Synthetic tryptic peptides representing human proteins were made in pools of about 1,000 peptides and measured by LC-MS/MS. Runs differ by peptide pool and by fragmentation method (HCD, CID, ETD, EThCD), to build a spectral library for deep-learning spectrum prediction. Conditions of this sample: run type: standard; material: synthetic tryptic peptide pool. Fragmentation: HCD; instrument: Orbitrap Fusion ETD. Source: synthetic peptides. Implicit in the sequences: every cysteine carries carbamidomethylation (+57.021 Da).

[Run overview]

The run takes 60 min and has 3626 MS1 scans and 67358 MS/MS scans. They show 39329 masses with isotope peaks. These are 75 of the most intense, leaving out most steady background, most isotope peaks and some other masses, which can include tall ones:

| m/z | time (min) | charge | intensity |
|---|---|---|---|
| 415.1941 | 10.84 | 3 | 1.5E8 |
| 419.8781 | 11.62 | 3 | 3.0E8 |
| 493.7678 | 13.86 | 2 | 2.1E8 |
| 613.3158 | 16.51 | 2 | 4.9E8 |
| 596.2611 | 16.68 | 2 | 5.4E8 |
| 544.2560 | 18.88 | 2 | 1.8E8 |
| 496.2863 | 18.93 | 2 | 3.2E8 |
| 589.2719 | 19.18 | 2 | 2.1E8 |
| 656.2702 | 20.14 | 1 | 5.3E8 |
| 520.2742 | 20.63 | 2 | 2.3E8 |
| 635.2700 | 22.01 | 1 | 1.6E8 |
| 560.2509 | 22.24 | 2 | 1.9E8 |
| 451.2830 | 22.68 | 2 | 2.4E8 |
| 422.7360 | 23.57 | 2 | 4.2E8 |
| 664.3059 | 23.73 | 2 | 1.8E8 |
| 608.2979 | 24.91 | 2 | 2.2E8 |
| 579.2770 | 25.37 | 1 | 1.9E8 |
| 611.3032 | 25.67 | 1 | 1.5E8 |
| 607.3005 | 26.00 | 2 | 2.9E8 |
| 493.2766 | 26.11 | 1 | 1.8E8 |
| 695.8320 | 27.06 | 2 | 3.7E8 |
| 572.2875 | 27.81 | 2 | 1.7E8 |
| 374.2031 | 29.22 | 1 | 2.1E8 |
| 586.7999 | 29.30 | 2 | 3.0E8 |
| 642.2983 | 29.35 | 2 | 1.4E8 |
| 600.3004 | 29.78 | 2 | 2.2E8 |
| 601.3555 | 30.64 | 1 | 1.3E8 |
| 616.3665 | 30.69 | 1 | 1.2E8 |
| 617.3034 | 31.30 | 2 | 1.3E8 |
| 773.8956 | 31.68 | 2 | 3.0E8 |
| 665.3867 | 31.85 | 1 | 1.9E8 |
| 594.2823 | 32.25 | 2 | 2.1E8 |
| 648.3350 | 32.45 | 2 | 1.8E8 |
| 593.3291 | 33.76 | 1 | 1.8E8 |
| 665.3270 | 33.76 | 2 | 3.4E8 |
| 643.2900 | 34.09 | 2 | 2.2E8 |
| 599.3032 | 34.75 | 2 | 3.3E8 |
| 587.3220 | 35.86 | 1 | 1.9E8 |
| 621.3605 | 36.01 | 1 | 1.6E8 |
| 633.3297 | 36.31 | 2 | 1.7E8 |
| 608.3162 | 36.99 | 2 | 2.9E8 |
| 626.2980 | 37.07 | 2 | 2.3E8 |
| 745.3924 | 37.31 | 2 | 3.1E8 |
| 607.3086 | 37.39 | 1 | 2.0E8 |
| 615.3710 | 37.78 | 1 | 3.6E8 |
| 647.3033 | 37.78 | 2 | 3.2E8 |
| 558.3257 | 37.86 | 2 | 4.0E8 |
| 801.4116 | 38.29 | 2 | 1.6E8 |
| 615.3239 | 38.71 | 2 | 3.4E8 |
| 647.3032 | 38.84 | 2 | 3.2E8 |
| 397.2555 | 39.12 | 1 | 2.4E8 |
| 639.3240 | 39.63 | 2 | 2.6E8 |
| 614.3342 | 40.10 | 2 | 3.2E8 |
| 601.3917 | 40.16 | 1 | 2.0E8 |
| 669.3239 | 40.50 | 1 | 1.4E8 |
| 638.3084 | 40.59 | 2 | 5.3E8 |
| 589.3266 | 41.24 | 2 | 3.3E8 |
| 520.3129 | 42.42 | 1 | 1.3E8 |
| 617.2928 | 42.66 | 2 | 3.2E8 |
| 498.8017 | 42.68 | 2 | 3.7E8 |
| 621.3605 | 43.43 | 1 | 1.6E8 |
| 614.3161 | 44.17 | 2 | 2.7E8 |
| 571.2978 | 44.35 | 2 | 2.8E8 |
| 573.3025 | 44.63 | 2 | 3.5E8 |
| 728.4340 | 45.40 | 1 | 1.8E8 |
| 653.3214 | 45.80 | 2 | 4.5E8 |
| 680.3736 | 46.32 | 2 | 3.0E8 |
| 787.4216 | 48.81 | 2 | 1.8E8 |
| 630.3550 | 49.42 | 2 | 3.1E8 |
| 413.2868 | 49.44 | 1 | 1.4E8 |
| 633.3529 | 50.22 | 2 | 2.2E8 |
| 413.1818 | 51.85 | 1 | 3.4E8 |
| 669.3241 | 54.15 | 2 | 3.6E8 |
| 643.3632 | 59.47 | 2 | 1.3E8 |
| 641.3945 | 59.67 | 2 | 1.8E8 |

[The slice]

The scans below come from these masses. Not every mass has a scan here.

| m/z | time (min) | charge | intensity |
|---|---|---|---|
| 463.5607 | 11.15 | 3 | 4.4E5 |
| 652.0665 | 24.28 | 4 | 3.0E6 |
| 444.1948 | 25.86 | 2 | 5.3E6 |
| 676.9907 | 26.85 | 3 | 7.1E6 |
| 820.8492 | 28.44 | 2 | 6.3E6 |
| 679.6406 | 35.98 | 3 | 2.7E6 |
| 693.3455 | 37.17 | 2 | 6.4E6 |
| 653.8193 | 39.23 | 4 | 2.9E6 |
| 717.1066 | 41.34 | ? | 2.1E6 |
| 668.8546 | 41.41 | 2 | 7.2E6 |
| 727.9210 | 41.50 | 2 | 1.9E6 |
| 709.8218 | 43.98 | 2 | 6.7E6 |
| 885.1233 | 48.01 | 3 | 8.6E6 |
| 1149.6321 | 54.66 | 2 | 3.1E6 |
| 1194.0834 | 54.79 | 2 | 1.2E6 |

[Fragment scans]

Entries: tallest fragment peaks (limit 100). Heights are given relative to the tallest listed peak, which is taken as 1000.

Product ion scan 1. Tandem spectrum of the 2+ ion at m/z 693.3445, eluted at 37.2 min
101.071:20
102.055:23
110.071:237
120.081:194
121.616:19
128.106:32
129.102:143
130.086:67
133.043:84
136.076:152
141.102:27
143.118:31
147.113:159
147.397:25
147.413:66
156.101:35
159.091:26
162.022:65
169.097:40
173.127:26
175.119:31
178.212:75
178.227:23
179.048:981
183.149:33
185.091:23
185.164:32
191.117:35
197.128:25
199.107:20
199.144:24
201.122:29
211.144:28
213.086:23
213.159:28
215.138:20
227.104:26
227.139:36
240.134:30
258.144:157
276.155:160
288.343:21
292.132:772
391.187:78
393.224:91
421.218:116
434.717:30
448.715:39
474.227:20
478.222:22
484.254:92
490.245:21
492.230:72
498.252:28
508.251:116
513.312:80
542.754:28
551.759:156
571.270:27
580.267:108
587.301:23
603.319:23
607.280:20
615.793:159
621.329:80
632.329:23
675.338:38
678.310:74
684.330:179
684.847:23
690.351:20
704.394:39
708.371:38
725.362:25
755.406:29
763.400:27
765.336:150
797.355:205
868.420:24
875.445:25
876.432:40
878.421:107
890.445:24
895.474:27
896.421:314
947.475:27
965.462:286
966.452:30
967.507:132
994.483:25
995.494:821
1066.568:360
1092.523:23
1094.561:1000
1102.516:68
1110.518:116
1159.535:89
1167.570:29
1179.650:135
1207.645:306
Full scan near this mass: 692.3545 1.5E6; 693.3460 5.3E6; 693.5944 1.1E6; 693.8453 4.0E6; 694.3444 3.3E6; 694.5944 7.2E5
Fragment assignments: 179.05 is y1, 292.13 is y2, 1167.57 is y10, 797.36 is b7, 896.42 is b8, 448.72 is b8++, 995.49 is b9, 498.25 is b9++, 1094.56 is b10, 1207.65 is b11, 878.42 is b8-H2O, 191.12 is a2, 868.42 is a8, 967.51 is a9, 1066.57 is a10, 1179.65 is a11, 185.16 is int VL-CO, 199.14 is int VV, 213.16 is int VL, 120.08 is immonium F, 133.04 is immonium C(cam), 136.08 is immonium Y
Match: FAYGRSDVVVLC
Confidence: 99%
Also possible: none

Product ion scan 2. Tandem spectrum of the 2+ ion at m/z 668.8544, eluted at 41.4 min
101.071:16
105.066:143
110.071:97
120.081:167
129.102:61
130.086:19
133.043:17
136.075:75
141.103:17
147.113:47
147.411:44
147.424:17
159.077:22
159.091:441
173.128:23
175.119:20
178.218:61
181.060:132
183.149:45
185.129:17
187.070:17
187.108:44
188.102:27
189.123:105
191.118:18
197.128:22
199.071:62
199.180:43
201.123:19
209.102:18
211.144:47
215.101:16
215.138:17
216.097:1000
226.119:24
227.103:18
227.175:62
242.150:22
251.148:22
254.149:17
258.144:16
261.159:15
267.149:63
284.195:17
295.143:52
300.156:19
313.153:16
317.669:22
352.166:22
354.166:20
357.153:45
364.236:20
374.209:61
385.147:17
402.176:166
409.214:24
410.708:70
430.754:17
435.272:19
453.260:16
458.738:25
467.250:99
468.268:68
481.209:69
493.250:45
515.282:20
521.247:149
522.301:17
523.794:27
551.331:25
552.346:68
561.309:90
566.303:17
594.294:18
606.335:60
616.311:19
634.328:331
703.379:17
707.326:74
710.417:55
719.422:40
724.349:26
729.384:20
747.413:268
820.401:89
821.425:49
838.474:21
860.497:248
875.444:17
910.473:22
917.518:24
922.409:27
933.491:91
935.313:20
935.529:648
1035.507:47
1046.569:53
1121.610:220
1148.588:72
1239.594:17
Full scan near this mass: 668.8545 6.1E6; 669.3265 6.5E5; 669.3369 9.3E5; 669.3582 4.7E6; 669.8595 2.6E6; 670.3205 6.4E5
Fragment assignments: 189.12 is y2, 552.35 is y5, 710.42 is y7, 838.47 is y8, 935.53 is y9, 468.27 is y9++, 1121.61 is y10, 561.31 is y10++, 216.10 is b2, 402.18 is b3, 922.41 is b8, 1035.51 is b9, 1148.59 is b10, 284.20 is y3-H2O, 917.52 is y9-H2O, 199.07 is b2-NH3, 385.15 is b3-NH3, 188.10 is a2, 159.08 is int SA, 199.18 is int IL-CO, 209.10 is int AH, 226.12 is int PQ, 227.18 is int IL, 251.15 is int HI, 295.14 is int PQS-H2O, 313.15 is int PQS, 364.24 is int HIL, 409.21 is int SAHI, 435.27 is int AHIL, 521.25 is int PQSAH, 634.33 is int PQSAHI, 101.07 is immonium Q, 110.07 is immonium H, 159.09 is immonium W
Match: SQWPQSAHILLG
Confidence: 99%
Also possible: none

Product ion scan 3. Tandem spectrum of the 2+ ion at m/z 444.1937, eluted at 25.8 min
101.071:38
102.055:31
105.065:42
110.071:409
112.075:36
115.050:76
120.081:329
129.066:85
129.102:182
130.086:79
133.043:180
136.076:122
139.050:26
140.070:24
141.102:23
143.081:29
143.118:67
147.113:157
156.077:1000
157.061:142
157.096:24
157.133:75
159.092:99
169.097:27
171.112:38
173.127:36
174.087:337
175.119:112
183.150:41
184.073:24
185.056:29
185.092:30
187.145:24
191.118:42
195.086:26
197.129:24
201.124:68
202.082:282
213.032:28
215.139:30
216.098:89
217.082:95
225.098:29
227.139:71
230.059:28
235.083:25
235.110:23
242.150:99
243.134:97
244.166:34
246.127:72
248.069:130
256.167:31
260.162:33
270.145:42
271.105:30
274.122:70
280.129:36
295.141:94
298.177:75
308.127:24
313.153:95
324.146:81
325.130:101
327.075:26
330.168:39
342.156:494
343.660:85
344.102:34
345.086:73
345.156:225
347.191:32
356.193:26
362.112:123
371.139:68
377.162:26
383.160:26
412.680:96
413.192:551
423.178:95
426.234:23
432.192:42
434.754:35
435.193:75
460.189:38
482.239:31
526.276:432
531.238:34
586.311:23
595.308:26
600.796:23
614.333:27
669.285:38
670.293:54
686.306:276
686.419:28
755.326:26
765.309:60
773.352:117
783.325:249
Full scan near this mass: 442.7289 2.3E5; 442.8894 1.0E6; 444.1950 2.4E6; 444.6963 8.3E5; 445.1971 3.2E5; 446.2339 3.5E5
Fragment assignments: 156.08 is y1, 342.16 is y2, 413.19 is y3, 526.28 is y4, 686.31 is y5, 343.66 is y5++, 202.08 is b2, 362.11 is b3, 324.15 is y2-H2O, 755.33 is y6-H2O, 184.07 is b2-H2O, 185.06 is b2-NH3, 344.10 is b3-H2O, 345.09 is b3-NH3, 174.09 is a2, 435.19 is p-H2O++, 230.06 is int SC-H2O, 246.13 is int CL-CO, 248.07 is int SC, 274.12 is int CL, 345.16 is int CLA, 432.19 is int SCLA, 531.24 is int CLAW, 110.07 is immonium H, 133.04 is immonium C(cam), 159.09 is immonium W
Match: NSCLAWH
Confidence: 99%
Also possible: none

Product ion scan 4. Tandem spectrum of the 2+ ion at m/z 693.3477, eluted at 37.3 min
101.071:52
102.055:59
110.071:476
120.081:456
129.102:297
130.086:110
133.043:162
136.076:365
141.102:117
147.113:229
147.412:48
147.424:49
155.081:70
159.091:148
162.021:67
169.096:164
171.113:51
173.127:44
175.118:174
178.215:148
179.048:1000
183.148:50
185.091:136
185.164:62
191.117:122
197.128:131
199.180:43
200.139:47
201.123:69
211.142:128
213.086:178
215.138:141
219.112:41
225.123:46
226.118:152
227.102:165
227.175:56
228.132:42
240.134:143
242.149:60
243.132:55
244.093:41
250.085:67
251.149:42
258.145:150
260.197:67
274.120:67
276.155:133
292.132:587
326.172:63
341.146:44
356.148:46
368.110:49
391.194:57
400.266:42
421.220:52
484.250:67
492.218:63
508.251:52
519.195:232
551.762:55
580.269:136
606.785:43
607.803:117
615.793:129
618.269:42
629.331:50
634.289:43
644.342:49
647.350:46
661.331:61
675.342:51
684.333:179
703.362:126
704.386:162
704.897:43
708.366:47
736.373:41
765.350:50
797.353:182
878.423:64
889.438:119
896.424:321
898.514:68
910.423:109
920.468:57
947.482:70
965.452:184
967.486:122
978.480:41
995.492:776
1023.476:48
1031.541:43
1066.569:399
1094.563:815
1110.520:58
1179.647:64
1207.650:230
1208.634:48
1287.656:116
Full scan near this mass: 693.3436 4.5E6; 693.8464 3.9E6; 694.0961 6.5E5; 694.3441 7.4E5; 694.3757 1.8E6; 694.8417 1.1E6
Same precursor as scan 1 and at about the same time. Recurring here: scan 1's b7, b8, b9, b10, b11, y1 and y2.
Fragment assignments: 179.05 is y1, 292.13 is y2, 391.19 is y3, 219.11 is b2, 797.35 is b7, 896.42 is b8, 995.49 is b9, 1094.56 is b10, 1207.65 is b11, 274.12 is y2-H2O, 878.42 is b8-H2O, 191.12 is a2, 967.49 is a9, 1066.57 is a10, 1179.65 is a11, 684.33 is p-H2O++, 120.08 is immonium F, 133.04 is immonium C(cam), 136.08 is immonium Y, 1208.63 is b11 isotope
Match: FAYGRSDVVVLC
Confidence: 99%
Also possible: none

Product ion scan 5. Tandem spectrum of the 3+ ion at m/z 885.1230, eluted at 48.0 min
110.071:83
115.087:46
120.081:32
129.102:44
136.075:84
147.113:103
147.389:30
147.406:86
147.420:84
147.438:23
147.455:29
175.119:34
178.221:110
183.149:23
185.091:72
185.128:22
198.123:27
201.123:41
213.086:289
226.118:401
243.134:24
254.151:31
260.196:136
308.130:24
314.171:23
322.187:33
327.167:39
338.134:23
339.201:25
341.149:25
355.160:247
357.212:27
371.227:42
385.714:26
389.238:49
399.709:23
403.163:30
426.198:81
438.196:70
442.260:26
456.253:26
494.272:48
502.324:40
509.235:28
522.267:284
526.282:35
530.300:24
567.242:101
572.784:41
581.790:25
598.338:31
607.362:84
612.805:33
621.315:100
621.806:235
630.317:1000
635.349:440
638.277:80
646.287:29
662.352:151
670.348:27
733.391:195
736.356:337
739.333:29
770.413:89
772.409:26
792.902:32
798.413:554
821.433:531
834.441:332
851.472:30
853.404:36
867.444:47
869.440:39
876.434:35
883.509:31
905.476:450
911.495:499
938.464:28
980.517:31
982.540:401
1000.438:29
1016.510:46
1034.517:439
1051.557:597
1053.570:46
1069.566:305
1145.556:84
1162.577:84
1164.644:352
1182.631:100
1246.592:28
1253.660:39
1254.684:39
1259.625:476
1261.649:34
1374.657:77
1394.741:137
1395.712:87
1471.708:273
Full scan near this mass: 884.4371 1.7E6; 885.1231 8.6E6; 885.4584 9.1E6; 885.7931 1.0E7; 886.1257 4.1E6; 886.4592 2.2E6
Fragment assignments: 147.11 is y1, 260.20 is y2, 389.24 is y3, 502.32 is y4, 662.35 is y5, 733.39 is y6, 834.44 is y7, 905.48 is y8, 1034.52 is y9, 1162.58 is y10, 581.79 is y10++, 1259.63 is y11, 630.32 is y11++, 1374.66 is y12, 1471.71 is y13, 736.36 is y13++, 792.90 is y14++, 314.17 is b3, 522.27 is b5, 635.35 is b6, 798.41 is b7, 399.71 is b7++, 911.50 is b8, 456.25 is b8++, 982.54 is b9, 1069.57 is b10, 1394.74 is b13, 129.10 is y1-H2O, 371.23 is y3-H2O, 1016.51 is y9-H2O, 1145.56 is y10-NH3, 572.78 is y10-H2O++, 621.32 is y11-H2O++, 621.81 is y11-NH3++, 1051.56 is b10-H2O, 526.28 is b10-H2O++, 1164.64 is b11-H2O, 494.27 is a5, 607.36 is a6, 770.41 is a7, 883.51 is a8, 185.09 is int PD-CO, 185.13 is int IA, 198.12 is int PQ-CO, 201.12 is int SL, 213.09 is int PD, 226.12 is int PQ, 243.13 is int EI, 322.19 is int IAH, 341.15 is int DPQ, 355.16 is int PQE, 403.16 is int CLE, 426.20 is int PQEA, 438.20 is int PDPQ, 567.24 is int PDPQE, 638.28 is int PDPQEA, 110.07 is immonium H, 136.08 is immonium Y
Match: AEIAHLYIASLPDPQEATACLELK
Confidence: 99%
Also possible: none

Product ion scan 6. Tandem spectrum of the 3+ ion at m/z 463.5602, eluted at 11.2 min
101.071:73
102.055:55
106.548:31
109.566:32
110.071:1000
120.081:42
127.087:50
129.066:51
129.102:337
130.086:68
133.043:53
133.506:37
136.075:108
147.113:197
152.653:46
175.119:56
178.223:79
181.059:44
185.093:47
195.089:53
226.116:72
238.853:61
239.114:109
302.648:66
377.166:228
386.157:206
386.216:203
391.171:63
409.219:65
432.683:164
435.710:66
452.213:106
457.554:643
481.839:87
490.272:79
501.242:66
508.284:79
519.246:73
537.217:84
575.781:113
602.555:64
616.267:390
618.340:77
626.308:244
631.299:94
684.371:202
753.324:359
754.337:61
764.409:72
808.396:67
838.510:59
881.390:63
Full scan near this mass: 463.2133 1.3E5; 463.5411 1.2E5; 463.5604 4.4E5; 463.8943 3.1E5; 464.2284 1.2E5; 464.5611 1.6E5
Fragment assignments: 175.12 is y1, 386.22 is y3, 501.24 is y4, 616.27 is y5, 753.32 is y6, 377.17 is y6++, 881.39 is y7, 519.25 is y9++, 575.78 is y10++, 626.31 is y11++, 239.11 is b2, 409.22 is b4, 508.28 is b5, 185.09 is y3-NH3++, 432.68 is y7-NH3++, 490.27 is b5-H2O, 618.34 is b6-H2O, 435.71 is b8-H2O++, 457.55 is p-H2O+++, 101.07 is immonium Q, 110.07 is immonium H, 754.34 is y6 isotope
Match: HTLGVQHDDNPR
Confidence: 99%
Also possible: none

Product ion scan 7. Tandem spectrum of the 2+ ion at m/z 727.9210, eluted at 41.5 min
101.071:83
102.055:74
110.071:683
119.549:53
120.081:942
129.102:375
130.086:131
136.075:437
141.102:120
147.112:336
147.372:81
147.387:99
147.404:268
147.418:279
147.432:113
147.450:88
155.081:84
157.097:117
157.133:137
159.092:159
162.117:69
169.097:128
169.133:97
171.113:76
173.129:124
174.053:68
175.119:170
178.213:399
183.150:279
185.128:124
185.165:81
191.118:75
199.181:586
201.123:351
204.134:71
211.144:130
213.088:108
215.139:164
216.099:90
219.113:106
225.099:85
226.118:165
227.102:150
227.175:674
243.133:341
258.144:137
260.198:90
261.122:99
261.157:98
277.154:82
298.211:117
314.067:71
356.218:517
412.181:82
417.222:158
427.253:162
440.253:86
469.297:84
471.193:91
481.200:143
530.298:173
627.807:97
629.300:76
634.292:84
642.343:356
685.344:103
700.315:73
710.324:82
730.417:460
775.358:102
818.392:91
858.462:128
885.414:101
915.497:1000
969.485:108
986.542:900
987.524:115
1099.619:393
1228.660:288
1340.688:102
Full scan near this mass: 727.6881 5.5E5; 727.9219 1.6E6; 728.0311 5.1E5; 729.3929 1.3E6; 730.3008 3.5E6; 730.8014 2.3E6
Fragment assignments: 261.12 is y2, 417.22 is y3, 530.30 is y4, 730.42 is y6, 858.46 is y7, 915.50 is y8, 986.54 is y9, 1099.62 is y10, 1228.66 is y11, 227.18 is b2, 356.22 is b3, 469.30 is b4, 969.49 is y9-NH3, 199.18 is a2, 427.25 is int LELA, 101.07 is immonium Q, 102.06 is immonium E
Match: LLELAGQSLLRNQ
Confidence: 99%
Also possible: none

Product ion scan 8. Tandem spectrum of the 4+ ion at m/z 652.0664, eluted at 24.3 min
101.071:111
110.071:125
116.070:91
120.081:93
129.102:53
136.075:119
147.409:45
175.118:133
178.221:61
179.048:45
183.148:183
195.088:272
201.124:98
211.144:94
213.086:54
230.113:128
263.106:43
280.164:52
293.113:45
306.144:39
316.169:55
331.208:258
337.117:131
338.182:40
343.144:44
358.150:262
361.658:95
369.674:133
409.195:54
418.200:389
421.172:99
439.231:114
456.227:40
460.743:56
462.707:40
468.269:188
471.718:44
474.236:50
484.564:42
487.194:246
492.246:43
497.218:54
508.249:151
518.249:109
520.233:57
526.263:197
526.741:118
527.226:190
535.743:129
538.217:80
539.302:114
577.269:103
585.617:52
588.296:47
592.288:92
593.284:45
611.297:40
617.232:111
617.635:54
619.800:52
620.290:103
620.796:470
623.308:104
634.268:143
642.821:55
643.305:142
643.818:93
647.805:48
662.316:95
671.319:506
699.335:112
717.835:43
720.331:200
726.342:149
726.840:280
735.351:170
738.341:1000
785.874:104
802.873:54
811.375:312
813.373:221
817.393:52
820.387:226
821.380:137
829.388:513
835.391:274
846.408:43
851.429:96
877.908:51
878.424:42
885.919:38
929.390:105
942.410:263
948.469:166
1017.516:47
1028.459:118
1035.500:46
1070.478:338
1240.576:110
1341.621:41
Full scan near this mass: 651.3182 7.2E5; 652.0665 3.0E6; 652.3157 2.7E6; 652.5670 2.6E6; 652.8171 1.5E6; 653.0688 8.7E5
Fragment assignments: 175.12 is y1, 331.21 is y3, 468.27 is y4, 539.30 is y5, 699.34 is y6, 813.37 is y7, 942.41 is y8, 471.72 is y8++, 1070.48 is y9, 535.74 is y9++, 592.29 is y10++, 1240.58 is y11, 620.80 is y11++, 1341.62 is y12, 671.32 is y12++, 735.35 is y13++, 785.87 is y14++, 829.39 is y15++, 885.92 is y16++, 623.31 is y17+++, 738.34 is b7, 369.67 is b7++, 835.39 is b8, 418.20 is b8++, 948.47 is b9, 1035.50 is b10, 518.25 is b10++, 462.71 is y8-H2O++, 526.74 is y9-H2O++, 527.23 is y9-NH3++, 662.32 is y12-H2O++, 726.34 is y13-H2O++, 726.84 is y13-NH3++, 820.39 is y15-H2O++, 720.33 is b7-H2O, 817.39 is b8-H2O, 409.20 is b8-H2O++, 1017.52 is b10-H2O, 647.81 is p-NH3++++, 183.15 is int IP-CO, 195.09 is int HG, 201.12 is int LS, 211.14 is int IP, 213.09 is int PD, 230.11 is int TQ, 101.07 is immonium Q, 110.07 is immonium H
Match: SHTSPDIPLSTQTGIQENCAHGVR
Confidence: 99%
Also possible: none

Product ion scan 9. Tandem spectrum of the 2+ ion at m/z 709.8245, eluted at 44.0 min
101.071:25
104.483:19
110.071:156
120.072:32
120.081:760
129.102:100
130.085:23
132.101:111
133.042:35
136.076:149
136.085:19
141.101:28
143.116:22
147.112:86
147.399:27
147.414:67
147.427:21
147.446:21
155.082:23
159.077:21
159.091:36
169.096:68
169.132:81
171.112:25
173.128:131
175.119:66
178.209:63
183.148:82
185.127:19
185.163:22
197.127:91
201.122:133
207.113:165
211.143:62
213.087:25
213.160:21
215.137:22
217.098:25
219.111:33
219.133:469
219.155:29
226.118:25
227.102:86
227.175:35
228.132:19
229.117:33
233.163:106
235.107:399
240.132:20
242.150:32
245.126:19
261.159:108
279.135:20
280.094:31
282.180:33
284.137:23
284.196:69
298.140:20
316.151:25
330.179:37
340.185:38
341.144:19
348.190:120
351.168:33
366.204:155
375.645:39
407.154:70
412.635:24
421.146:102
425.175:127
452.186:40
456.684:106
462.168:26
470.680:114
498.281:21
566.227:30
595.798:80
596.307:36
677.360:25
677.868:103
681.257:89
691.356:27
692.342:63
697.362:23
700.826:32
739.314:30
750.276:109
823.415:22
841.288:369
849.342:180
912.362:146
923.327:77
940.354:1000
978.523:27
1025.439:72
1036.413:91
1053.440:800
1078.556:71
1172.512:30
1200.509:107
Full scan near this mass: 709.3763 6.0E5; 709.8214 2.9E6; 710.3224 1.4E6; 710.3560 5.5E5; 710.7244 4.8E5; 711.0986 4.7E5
Fragment assignments: 132.10 is y1, 219.13 is y2, 366.20 is y3, 452.19 is b4, 566.23 is b5, 681.26 is b6, 841.29 is b7, 421.15 is b7++, 940.35 is b8, 470.68 is b8++, 1053.44 is b9, 1200.51 is b10, 201.12 is y2-H2O, 348.19 is y3-H2O, 412.64 is b7-NH3++, 923.33 is b8-NH3, 462.17 is b8-NH3++, 1036.41 is b9-NH3, 912.36 is a8, 1025.44 is a9, 1172.51 is a10, 185.16 is int VI-CO, 207.11 is int FS-CO, 213.16 is int VI, 217.10 is int FS-H2O, 233.16 is int IF-CO, 235.11 is int FS, 261.16 is int IF, 110.07 is immonium H, 120.08 is immonium F, 133.04 is immonium C(cam)
Match: NAEHNDCVIFSL
Confidence: 99%
Also possible: none

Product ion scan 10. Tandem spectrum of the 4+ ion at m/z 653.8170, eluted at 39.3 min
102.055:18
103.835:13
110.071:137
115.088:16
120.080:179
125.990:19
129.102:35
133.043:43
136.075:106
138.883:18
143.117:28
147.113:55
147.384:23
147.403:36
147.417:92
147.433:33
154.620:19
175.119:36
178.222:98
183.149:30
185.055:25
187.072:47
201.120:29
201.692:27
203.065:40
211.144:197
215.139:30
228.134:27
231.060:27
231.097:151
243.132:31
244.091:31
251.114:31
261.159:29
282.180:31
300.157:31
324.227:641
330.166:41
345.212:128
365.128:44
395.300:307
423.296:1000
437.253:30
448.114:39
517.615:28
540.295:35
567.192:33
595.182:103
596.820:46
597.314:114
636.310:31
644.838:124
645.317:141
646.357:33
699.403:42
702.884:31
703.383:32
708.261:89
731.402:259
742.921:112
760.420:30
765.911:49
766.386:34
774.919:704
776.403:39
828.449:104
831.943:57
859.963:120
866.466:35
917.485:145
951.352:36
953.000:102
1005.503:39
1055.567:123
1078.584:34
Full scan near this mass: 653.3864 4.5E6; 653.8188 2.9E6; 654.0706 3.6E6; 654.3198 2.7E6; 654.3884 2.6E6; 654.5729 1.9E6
Fragment assignments: 147.11 is y1, 345.21 is y3, 828.45 is y7, 1078.58 is y9, 646.36 is y11++, 702.88 is y12++, 731.40 is y13++, 774.92 is y14++, 859.96 is y16++, 917.49 is y17++, 953.00 is y18++, 231.06 is b2, 448.11 is b4, 595.18 is b5, 708.26 is b6, 951.35 is b9, 129.10 is y1-H2O, 699.40 is y13-CH4SO++, 742.92 is y14-CH4SO++, 765.91 is y14-H2O++, 203.07 is a2, 567.19 is a5, 244.09 is int ADG, 300.16 is int LAD, 365.13 is int CGF, 110.07 is immonium H, 120.08 is immonium F, 133.04 is immonium C(cam), 703.38 is y12++ isotope
Match: DDCGFLADGLSGLNVHIAM(+15.99)KHPTK
Confidence: 90%
Also possible: none

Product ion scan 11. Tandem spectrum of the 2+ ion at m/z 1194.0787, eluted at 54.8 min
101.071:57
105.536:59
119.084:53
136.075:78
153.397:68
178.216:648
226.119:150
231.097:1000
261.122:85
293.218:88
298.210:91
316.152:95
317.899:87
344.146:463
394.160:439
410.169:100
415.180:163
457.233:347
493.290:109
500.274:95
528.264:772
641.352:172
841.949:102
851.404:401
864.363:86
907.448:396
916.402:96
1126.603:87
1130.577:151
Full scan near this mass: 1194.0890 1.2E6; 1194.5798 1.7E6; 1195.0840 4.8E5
Fragment assignments: 231.10 is y2, 394.16 is y3, 344.15 is b3, 457.23 is b4, 528.26 is b5, 641.35 is b6, 316.15 is a3, 500.27 is a5, 226.12 is int PQ, 261.12 is int YP, 298.21 is int IIA, 101.07 is immonium Q, 136.08 is immonium Y
Match: DDIIALYPQLM(+15.99)HLDPEIYPD
Confidence: 90%
Also possible: none

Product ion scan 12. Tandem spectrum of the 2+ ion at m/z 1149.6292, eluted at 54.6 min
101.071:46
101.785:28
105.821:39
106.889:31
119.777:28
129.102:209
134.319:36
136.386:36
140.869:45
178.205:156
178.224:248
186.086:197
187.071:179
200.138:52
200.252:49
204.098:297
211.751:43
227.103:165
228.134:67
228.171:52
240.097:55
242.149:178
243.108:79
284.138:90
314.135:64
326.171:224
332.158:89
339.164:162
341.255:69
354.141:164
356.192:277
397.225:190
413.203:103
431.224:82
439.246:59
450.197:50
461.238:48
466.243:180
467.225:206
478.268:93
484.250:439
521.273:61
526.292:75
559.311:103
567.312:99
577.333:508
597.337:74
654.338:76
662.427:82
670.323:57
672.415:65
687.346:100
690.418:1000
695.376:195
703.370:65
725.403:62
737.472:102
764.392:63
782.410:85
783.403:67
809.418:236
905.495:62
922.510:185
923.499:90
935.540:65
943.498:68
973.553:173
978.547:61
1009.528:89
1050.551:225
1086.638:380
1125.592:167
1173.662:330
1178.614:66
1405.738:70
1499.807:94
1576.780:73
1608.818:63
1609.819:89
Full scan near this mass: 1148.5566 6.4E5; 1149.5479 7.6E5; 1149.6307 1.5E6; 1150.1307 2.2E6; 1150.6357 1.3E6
Fragment assignments: 204.10 is y2, 431.22 is y4, 687.35 is y6, 1125.59 is y10, 478.27 is b4, 577.33 is b5, 690.42 is b6, 973.55 is b8, 1086.64 is b9, 1173.66 is b10, 186.09 is y2-H2O, 187.07 is y2-NH3, 670.32 is y6-NH3, 783.40 is y7-NH3, 332.16 is b3-H2O, 461.24 is b4-NH3, 672.42 is b6-H2O, 662.43 is a6, 314.14 is int SPE, 326.17 is int PEV, 341.26 is int KVL, 356.19 is int QNL, 397.23 is int LPW, 413.20 is int SPEV, 484.25 is int PWLS, 567.31 is int PEVLQ, 695.38 is int PEVLQQ, 101.07 is immonium Q
Match: YSVKVLPWLSPEVLQQNLQG
Confidence: 90%
Also possible: none

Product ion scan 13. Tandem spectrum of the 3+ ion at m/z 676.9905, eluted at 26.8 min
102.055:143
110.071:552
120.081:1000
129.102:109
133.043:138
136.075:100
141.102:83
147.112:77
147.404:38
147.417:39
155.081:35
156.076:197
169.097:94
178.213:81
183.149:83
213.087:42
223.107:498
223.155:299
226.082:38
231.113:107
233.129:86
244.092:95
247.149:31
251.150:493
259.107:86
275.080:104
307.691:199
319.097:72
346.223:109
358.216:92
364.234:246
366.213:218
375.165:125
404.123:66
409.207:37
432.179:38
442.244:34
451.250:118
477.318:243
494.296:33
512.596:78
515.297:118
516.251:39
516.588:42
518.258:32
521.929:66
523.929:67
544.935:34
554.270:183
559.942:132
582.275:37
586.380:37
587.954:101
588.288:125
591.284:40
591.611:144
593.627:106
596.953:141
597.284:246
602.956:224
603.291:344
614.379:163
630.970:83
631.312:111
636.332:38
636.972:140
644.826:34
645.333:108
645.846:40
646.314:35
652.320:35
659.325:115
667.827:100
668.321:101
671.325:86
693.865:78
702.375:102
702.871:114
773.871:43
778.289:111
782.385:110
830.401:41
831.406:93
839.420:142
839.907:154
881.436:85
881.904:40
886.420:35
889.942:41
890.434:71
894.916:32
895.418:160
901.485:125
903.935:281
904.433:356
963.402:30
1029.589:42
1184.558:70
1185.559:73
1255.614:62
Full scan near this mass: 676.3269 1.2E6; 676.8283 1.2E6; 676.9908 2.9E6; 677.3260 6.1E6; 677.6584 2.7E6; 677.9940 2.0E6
Fragment assignments: 223.11 is y2, 631.31 is y16+++, 251.15 is b2, 364.23 is b3, 477.32 is b4, 614.38 is b5, 307.69 is b5++, 358.22 is b6++, 901.49 is b8, 451.25 is b8++, 1029.59 is b9, 515.30 is b9++, 702.38 is b12++, 782.39 is b13++, 839.42 is b14++, 903.94 is b15++, 346.22 is b3-H2O, 442.24 is b8-H2O++, 693.87 is b12-NH3++, 773.87 is b13-NH3++, 830.40 is b14-H2O++, 894.92 is b15-H2O++, 895.42 is b15-NH3++, 223.16 is a2, 586.38 is a5, 671.33 is p-NH3+++, 226.08 is int NE-H2O, 244.09 is int NE, 275.08 is int NC, 375.17 is int PYN, 404.12 is int CNE, 518.26 is int EKPY, 778.29 is int PYNCNE, 102.06 is immonium E, 110.07 is immonium H, 120.08 is immonium F, 133.04 is immonium C(cam), 136.08 is immonium Y, 702.87 is b12++ isotope, 904.43 is b15++ isotope
Match: HLIIHTGEKPYNCNEFG
Confidence: 99%
Also possible: none

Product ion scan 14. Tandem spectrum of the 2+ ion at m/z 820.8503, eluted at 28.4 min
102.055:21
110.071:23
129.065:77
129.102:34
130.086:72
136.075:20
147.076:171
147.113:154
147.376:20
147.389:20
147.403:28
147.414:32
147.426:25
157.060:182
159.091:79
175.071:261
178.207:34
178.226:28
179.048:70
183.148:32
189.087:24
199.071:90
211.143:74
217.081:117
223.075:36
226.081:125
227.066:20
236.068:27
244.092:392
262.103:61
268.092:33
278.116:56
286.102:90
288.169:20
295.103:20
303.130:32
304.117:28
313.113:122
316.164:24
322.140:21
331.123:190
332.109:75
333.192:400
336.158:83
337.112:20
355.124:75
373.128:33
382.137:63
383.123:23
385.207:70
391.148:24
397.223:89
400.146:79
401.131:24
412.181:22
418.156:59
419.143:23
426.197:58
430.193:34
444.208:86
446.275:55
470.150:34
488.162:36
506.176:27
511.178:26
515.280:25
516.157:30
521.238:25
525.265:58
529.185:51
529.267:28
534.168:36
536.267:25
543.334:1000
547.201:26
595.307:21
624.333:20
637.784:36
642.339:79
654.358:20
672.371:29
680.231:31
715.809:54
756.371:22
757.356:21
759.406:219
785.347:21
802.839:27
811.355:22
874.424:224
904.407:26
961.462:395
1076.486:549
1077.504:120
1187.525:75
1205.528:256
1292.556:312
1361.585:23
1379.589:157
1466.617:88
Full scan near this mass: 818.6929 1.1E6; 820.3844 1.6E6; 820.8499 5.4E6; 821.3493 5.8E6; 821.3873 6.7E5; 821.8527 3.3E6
Fragment assignments: 147.11 is y1, 333.19 is y2, 446.28 is y3, 543.33 is y4, 672.37 is y5, 759.41 is y6, 874.42 is y7, 961.46 is y8, 1076.49 is y9, 1205.53 is y10, 1292.56 is y11, 1379.59 is y12, 1466.62 is y13, 175.07 is b2, 262.10 is b3, 680.23 is b7, 129.10 is y1-H2O, 130.09 is y1-NH3, 316.16 is y2-NH3, 654.36 is y5-H2O, 1187.53 is y10-H2O, 637.78 is y11-H2O++, 1361.59 is y12-H2O, 157.06 is b2-H2O, 244.09 is b3-H2O, 331.12 is b4-H2O, 418.16 is b5-H2O, 547.20 is b6-H2O, 147.08 is a2, 183.15 is int PL-CO, 189.09 is int SE-CO, 199.07 is int SE-H2O, 211.14 is int PL, 217.08 is int SE, 286.10 is int SSE-H2O, 304.12 is int SSE, 332.11 is int SED, 391.15 is int SSSE, 397.22 is int PLW, 419.14 is int SSED, 102.06 is immonium E, 159.09 is immonium W, 1077.50 is y9 isotope
Match: SSSSSEDSDSEPLWK
Confidence: 99%
Also possible: none

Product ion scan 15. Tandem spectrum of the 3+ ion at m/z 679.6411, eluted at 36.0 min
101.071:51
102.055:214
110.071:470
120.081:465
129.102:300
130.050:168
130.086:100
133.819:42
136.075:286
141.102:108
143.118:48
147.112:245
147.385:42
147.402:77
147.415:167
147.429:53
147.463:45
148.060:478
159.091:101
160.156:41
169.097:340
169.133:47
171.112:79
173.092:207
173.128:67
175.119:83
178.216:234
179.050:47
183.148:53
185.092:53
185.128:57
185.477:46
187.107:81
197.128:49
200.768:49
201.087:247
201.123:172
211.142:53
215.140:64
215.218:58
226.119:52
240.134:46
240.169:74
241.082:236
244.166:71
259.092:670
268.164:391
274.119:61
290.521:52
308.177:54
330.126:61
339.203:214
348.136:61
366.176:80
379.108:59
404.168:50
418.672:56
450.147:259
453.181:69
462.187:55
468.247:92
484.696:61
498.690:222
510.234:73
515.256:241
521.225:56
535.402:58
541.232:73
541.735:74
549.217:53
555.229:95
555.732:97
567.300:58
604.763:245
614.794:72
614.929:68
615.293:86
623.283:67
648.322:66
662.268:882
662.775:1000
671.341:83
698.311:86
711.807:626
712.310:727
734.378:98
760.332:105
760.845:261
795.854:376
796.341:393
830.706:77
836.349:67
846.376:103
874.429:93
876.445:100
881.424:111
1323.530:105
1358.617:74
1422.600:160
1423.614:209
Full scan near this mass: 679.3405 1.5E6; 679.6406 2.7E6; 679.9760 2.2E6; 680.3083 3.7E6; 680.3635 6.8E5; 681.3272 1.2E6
Fragment assignments: 148.06 is y1, 348.14 is y3, 615.29 is y6, 404.17 is b3, 836.35 is b7, 418.67 is b7++, 498.69 is b8++, 555.23 is b9++, 604.76 is b10++, 1323.53 is b11, 662.27 is b11++, 1422.60 is b12, 711.81 is b12++, 760.33 is b13++, 795.85 is b14++, 130.05 is y1-H2O, 259.09 is y2-H2O, 330.13 is y3-H2O, 1358.62 is b12-CH4SO, 268.16 is int VPA, 339.20 is int PAVA, 468.25 is int PAVAE, 102.06 is immonium E, 110.07 is immonium H, 555.73 is b9++ isotope, 662.78 is b11++ isotope, 712.31 is b12++ isotope, 1423.61 is b12 isotope
Match: HHEGVEM(+15.99)CLVDVPAVAEE
Confidence: 99%
Also possible: none

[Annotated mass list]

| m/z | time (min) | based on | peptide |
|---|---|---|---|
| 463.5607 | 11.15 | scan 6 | HTLGVQHDDNPR |
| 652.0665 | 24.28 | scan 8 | SHTSPDIPLSTQTGIQENCAHGVR |
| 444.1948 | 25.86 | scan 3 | NSCLAWH |
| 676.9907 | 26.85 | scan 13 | HLIIHTGEKPYNCNEFG |
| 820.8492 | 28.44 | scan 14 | SSSSSEDSDSEPLWK |
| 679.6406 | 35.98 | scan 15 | HHEGVEM(+15.99)CLVDVPAVAEE |
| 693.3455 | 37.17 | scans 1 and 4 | FAYGRSDVVVLC |
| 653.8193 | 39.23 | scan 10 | DDCGFLADGLSGLNVHIAM(+15.99)KHPTK |
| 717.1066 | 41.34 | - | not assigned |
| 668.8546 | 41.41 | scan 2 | SQWPQSAHILLG |
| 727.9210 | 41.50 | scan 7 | LLELAGQSLLRNQ |
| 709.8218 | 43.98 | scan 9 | NAEHNDCVIFSL |
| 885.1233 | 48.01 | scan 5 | AEIAHLYIASLPDPQEATACLELK |
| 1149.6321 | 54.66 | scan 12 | YSVKVLPWLSPEVLQQNLQG |
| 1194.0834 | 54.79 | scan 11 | DDIIALYPQLM(+15.99)HLDPEIYPD |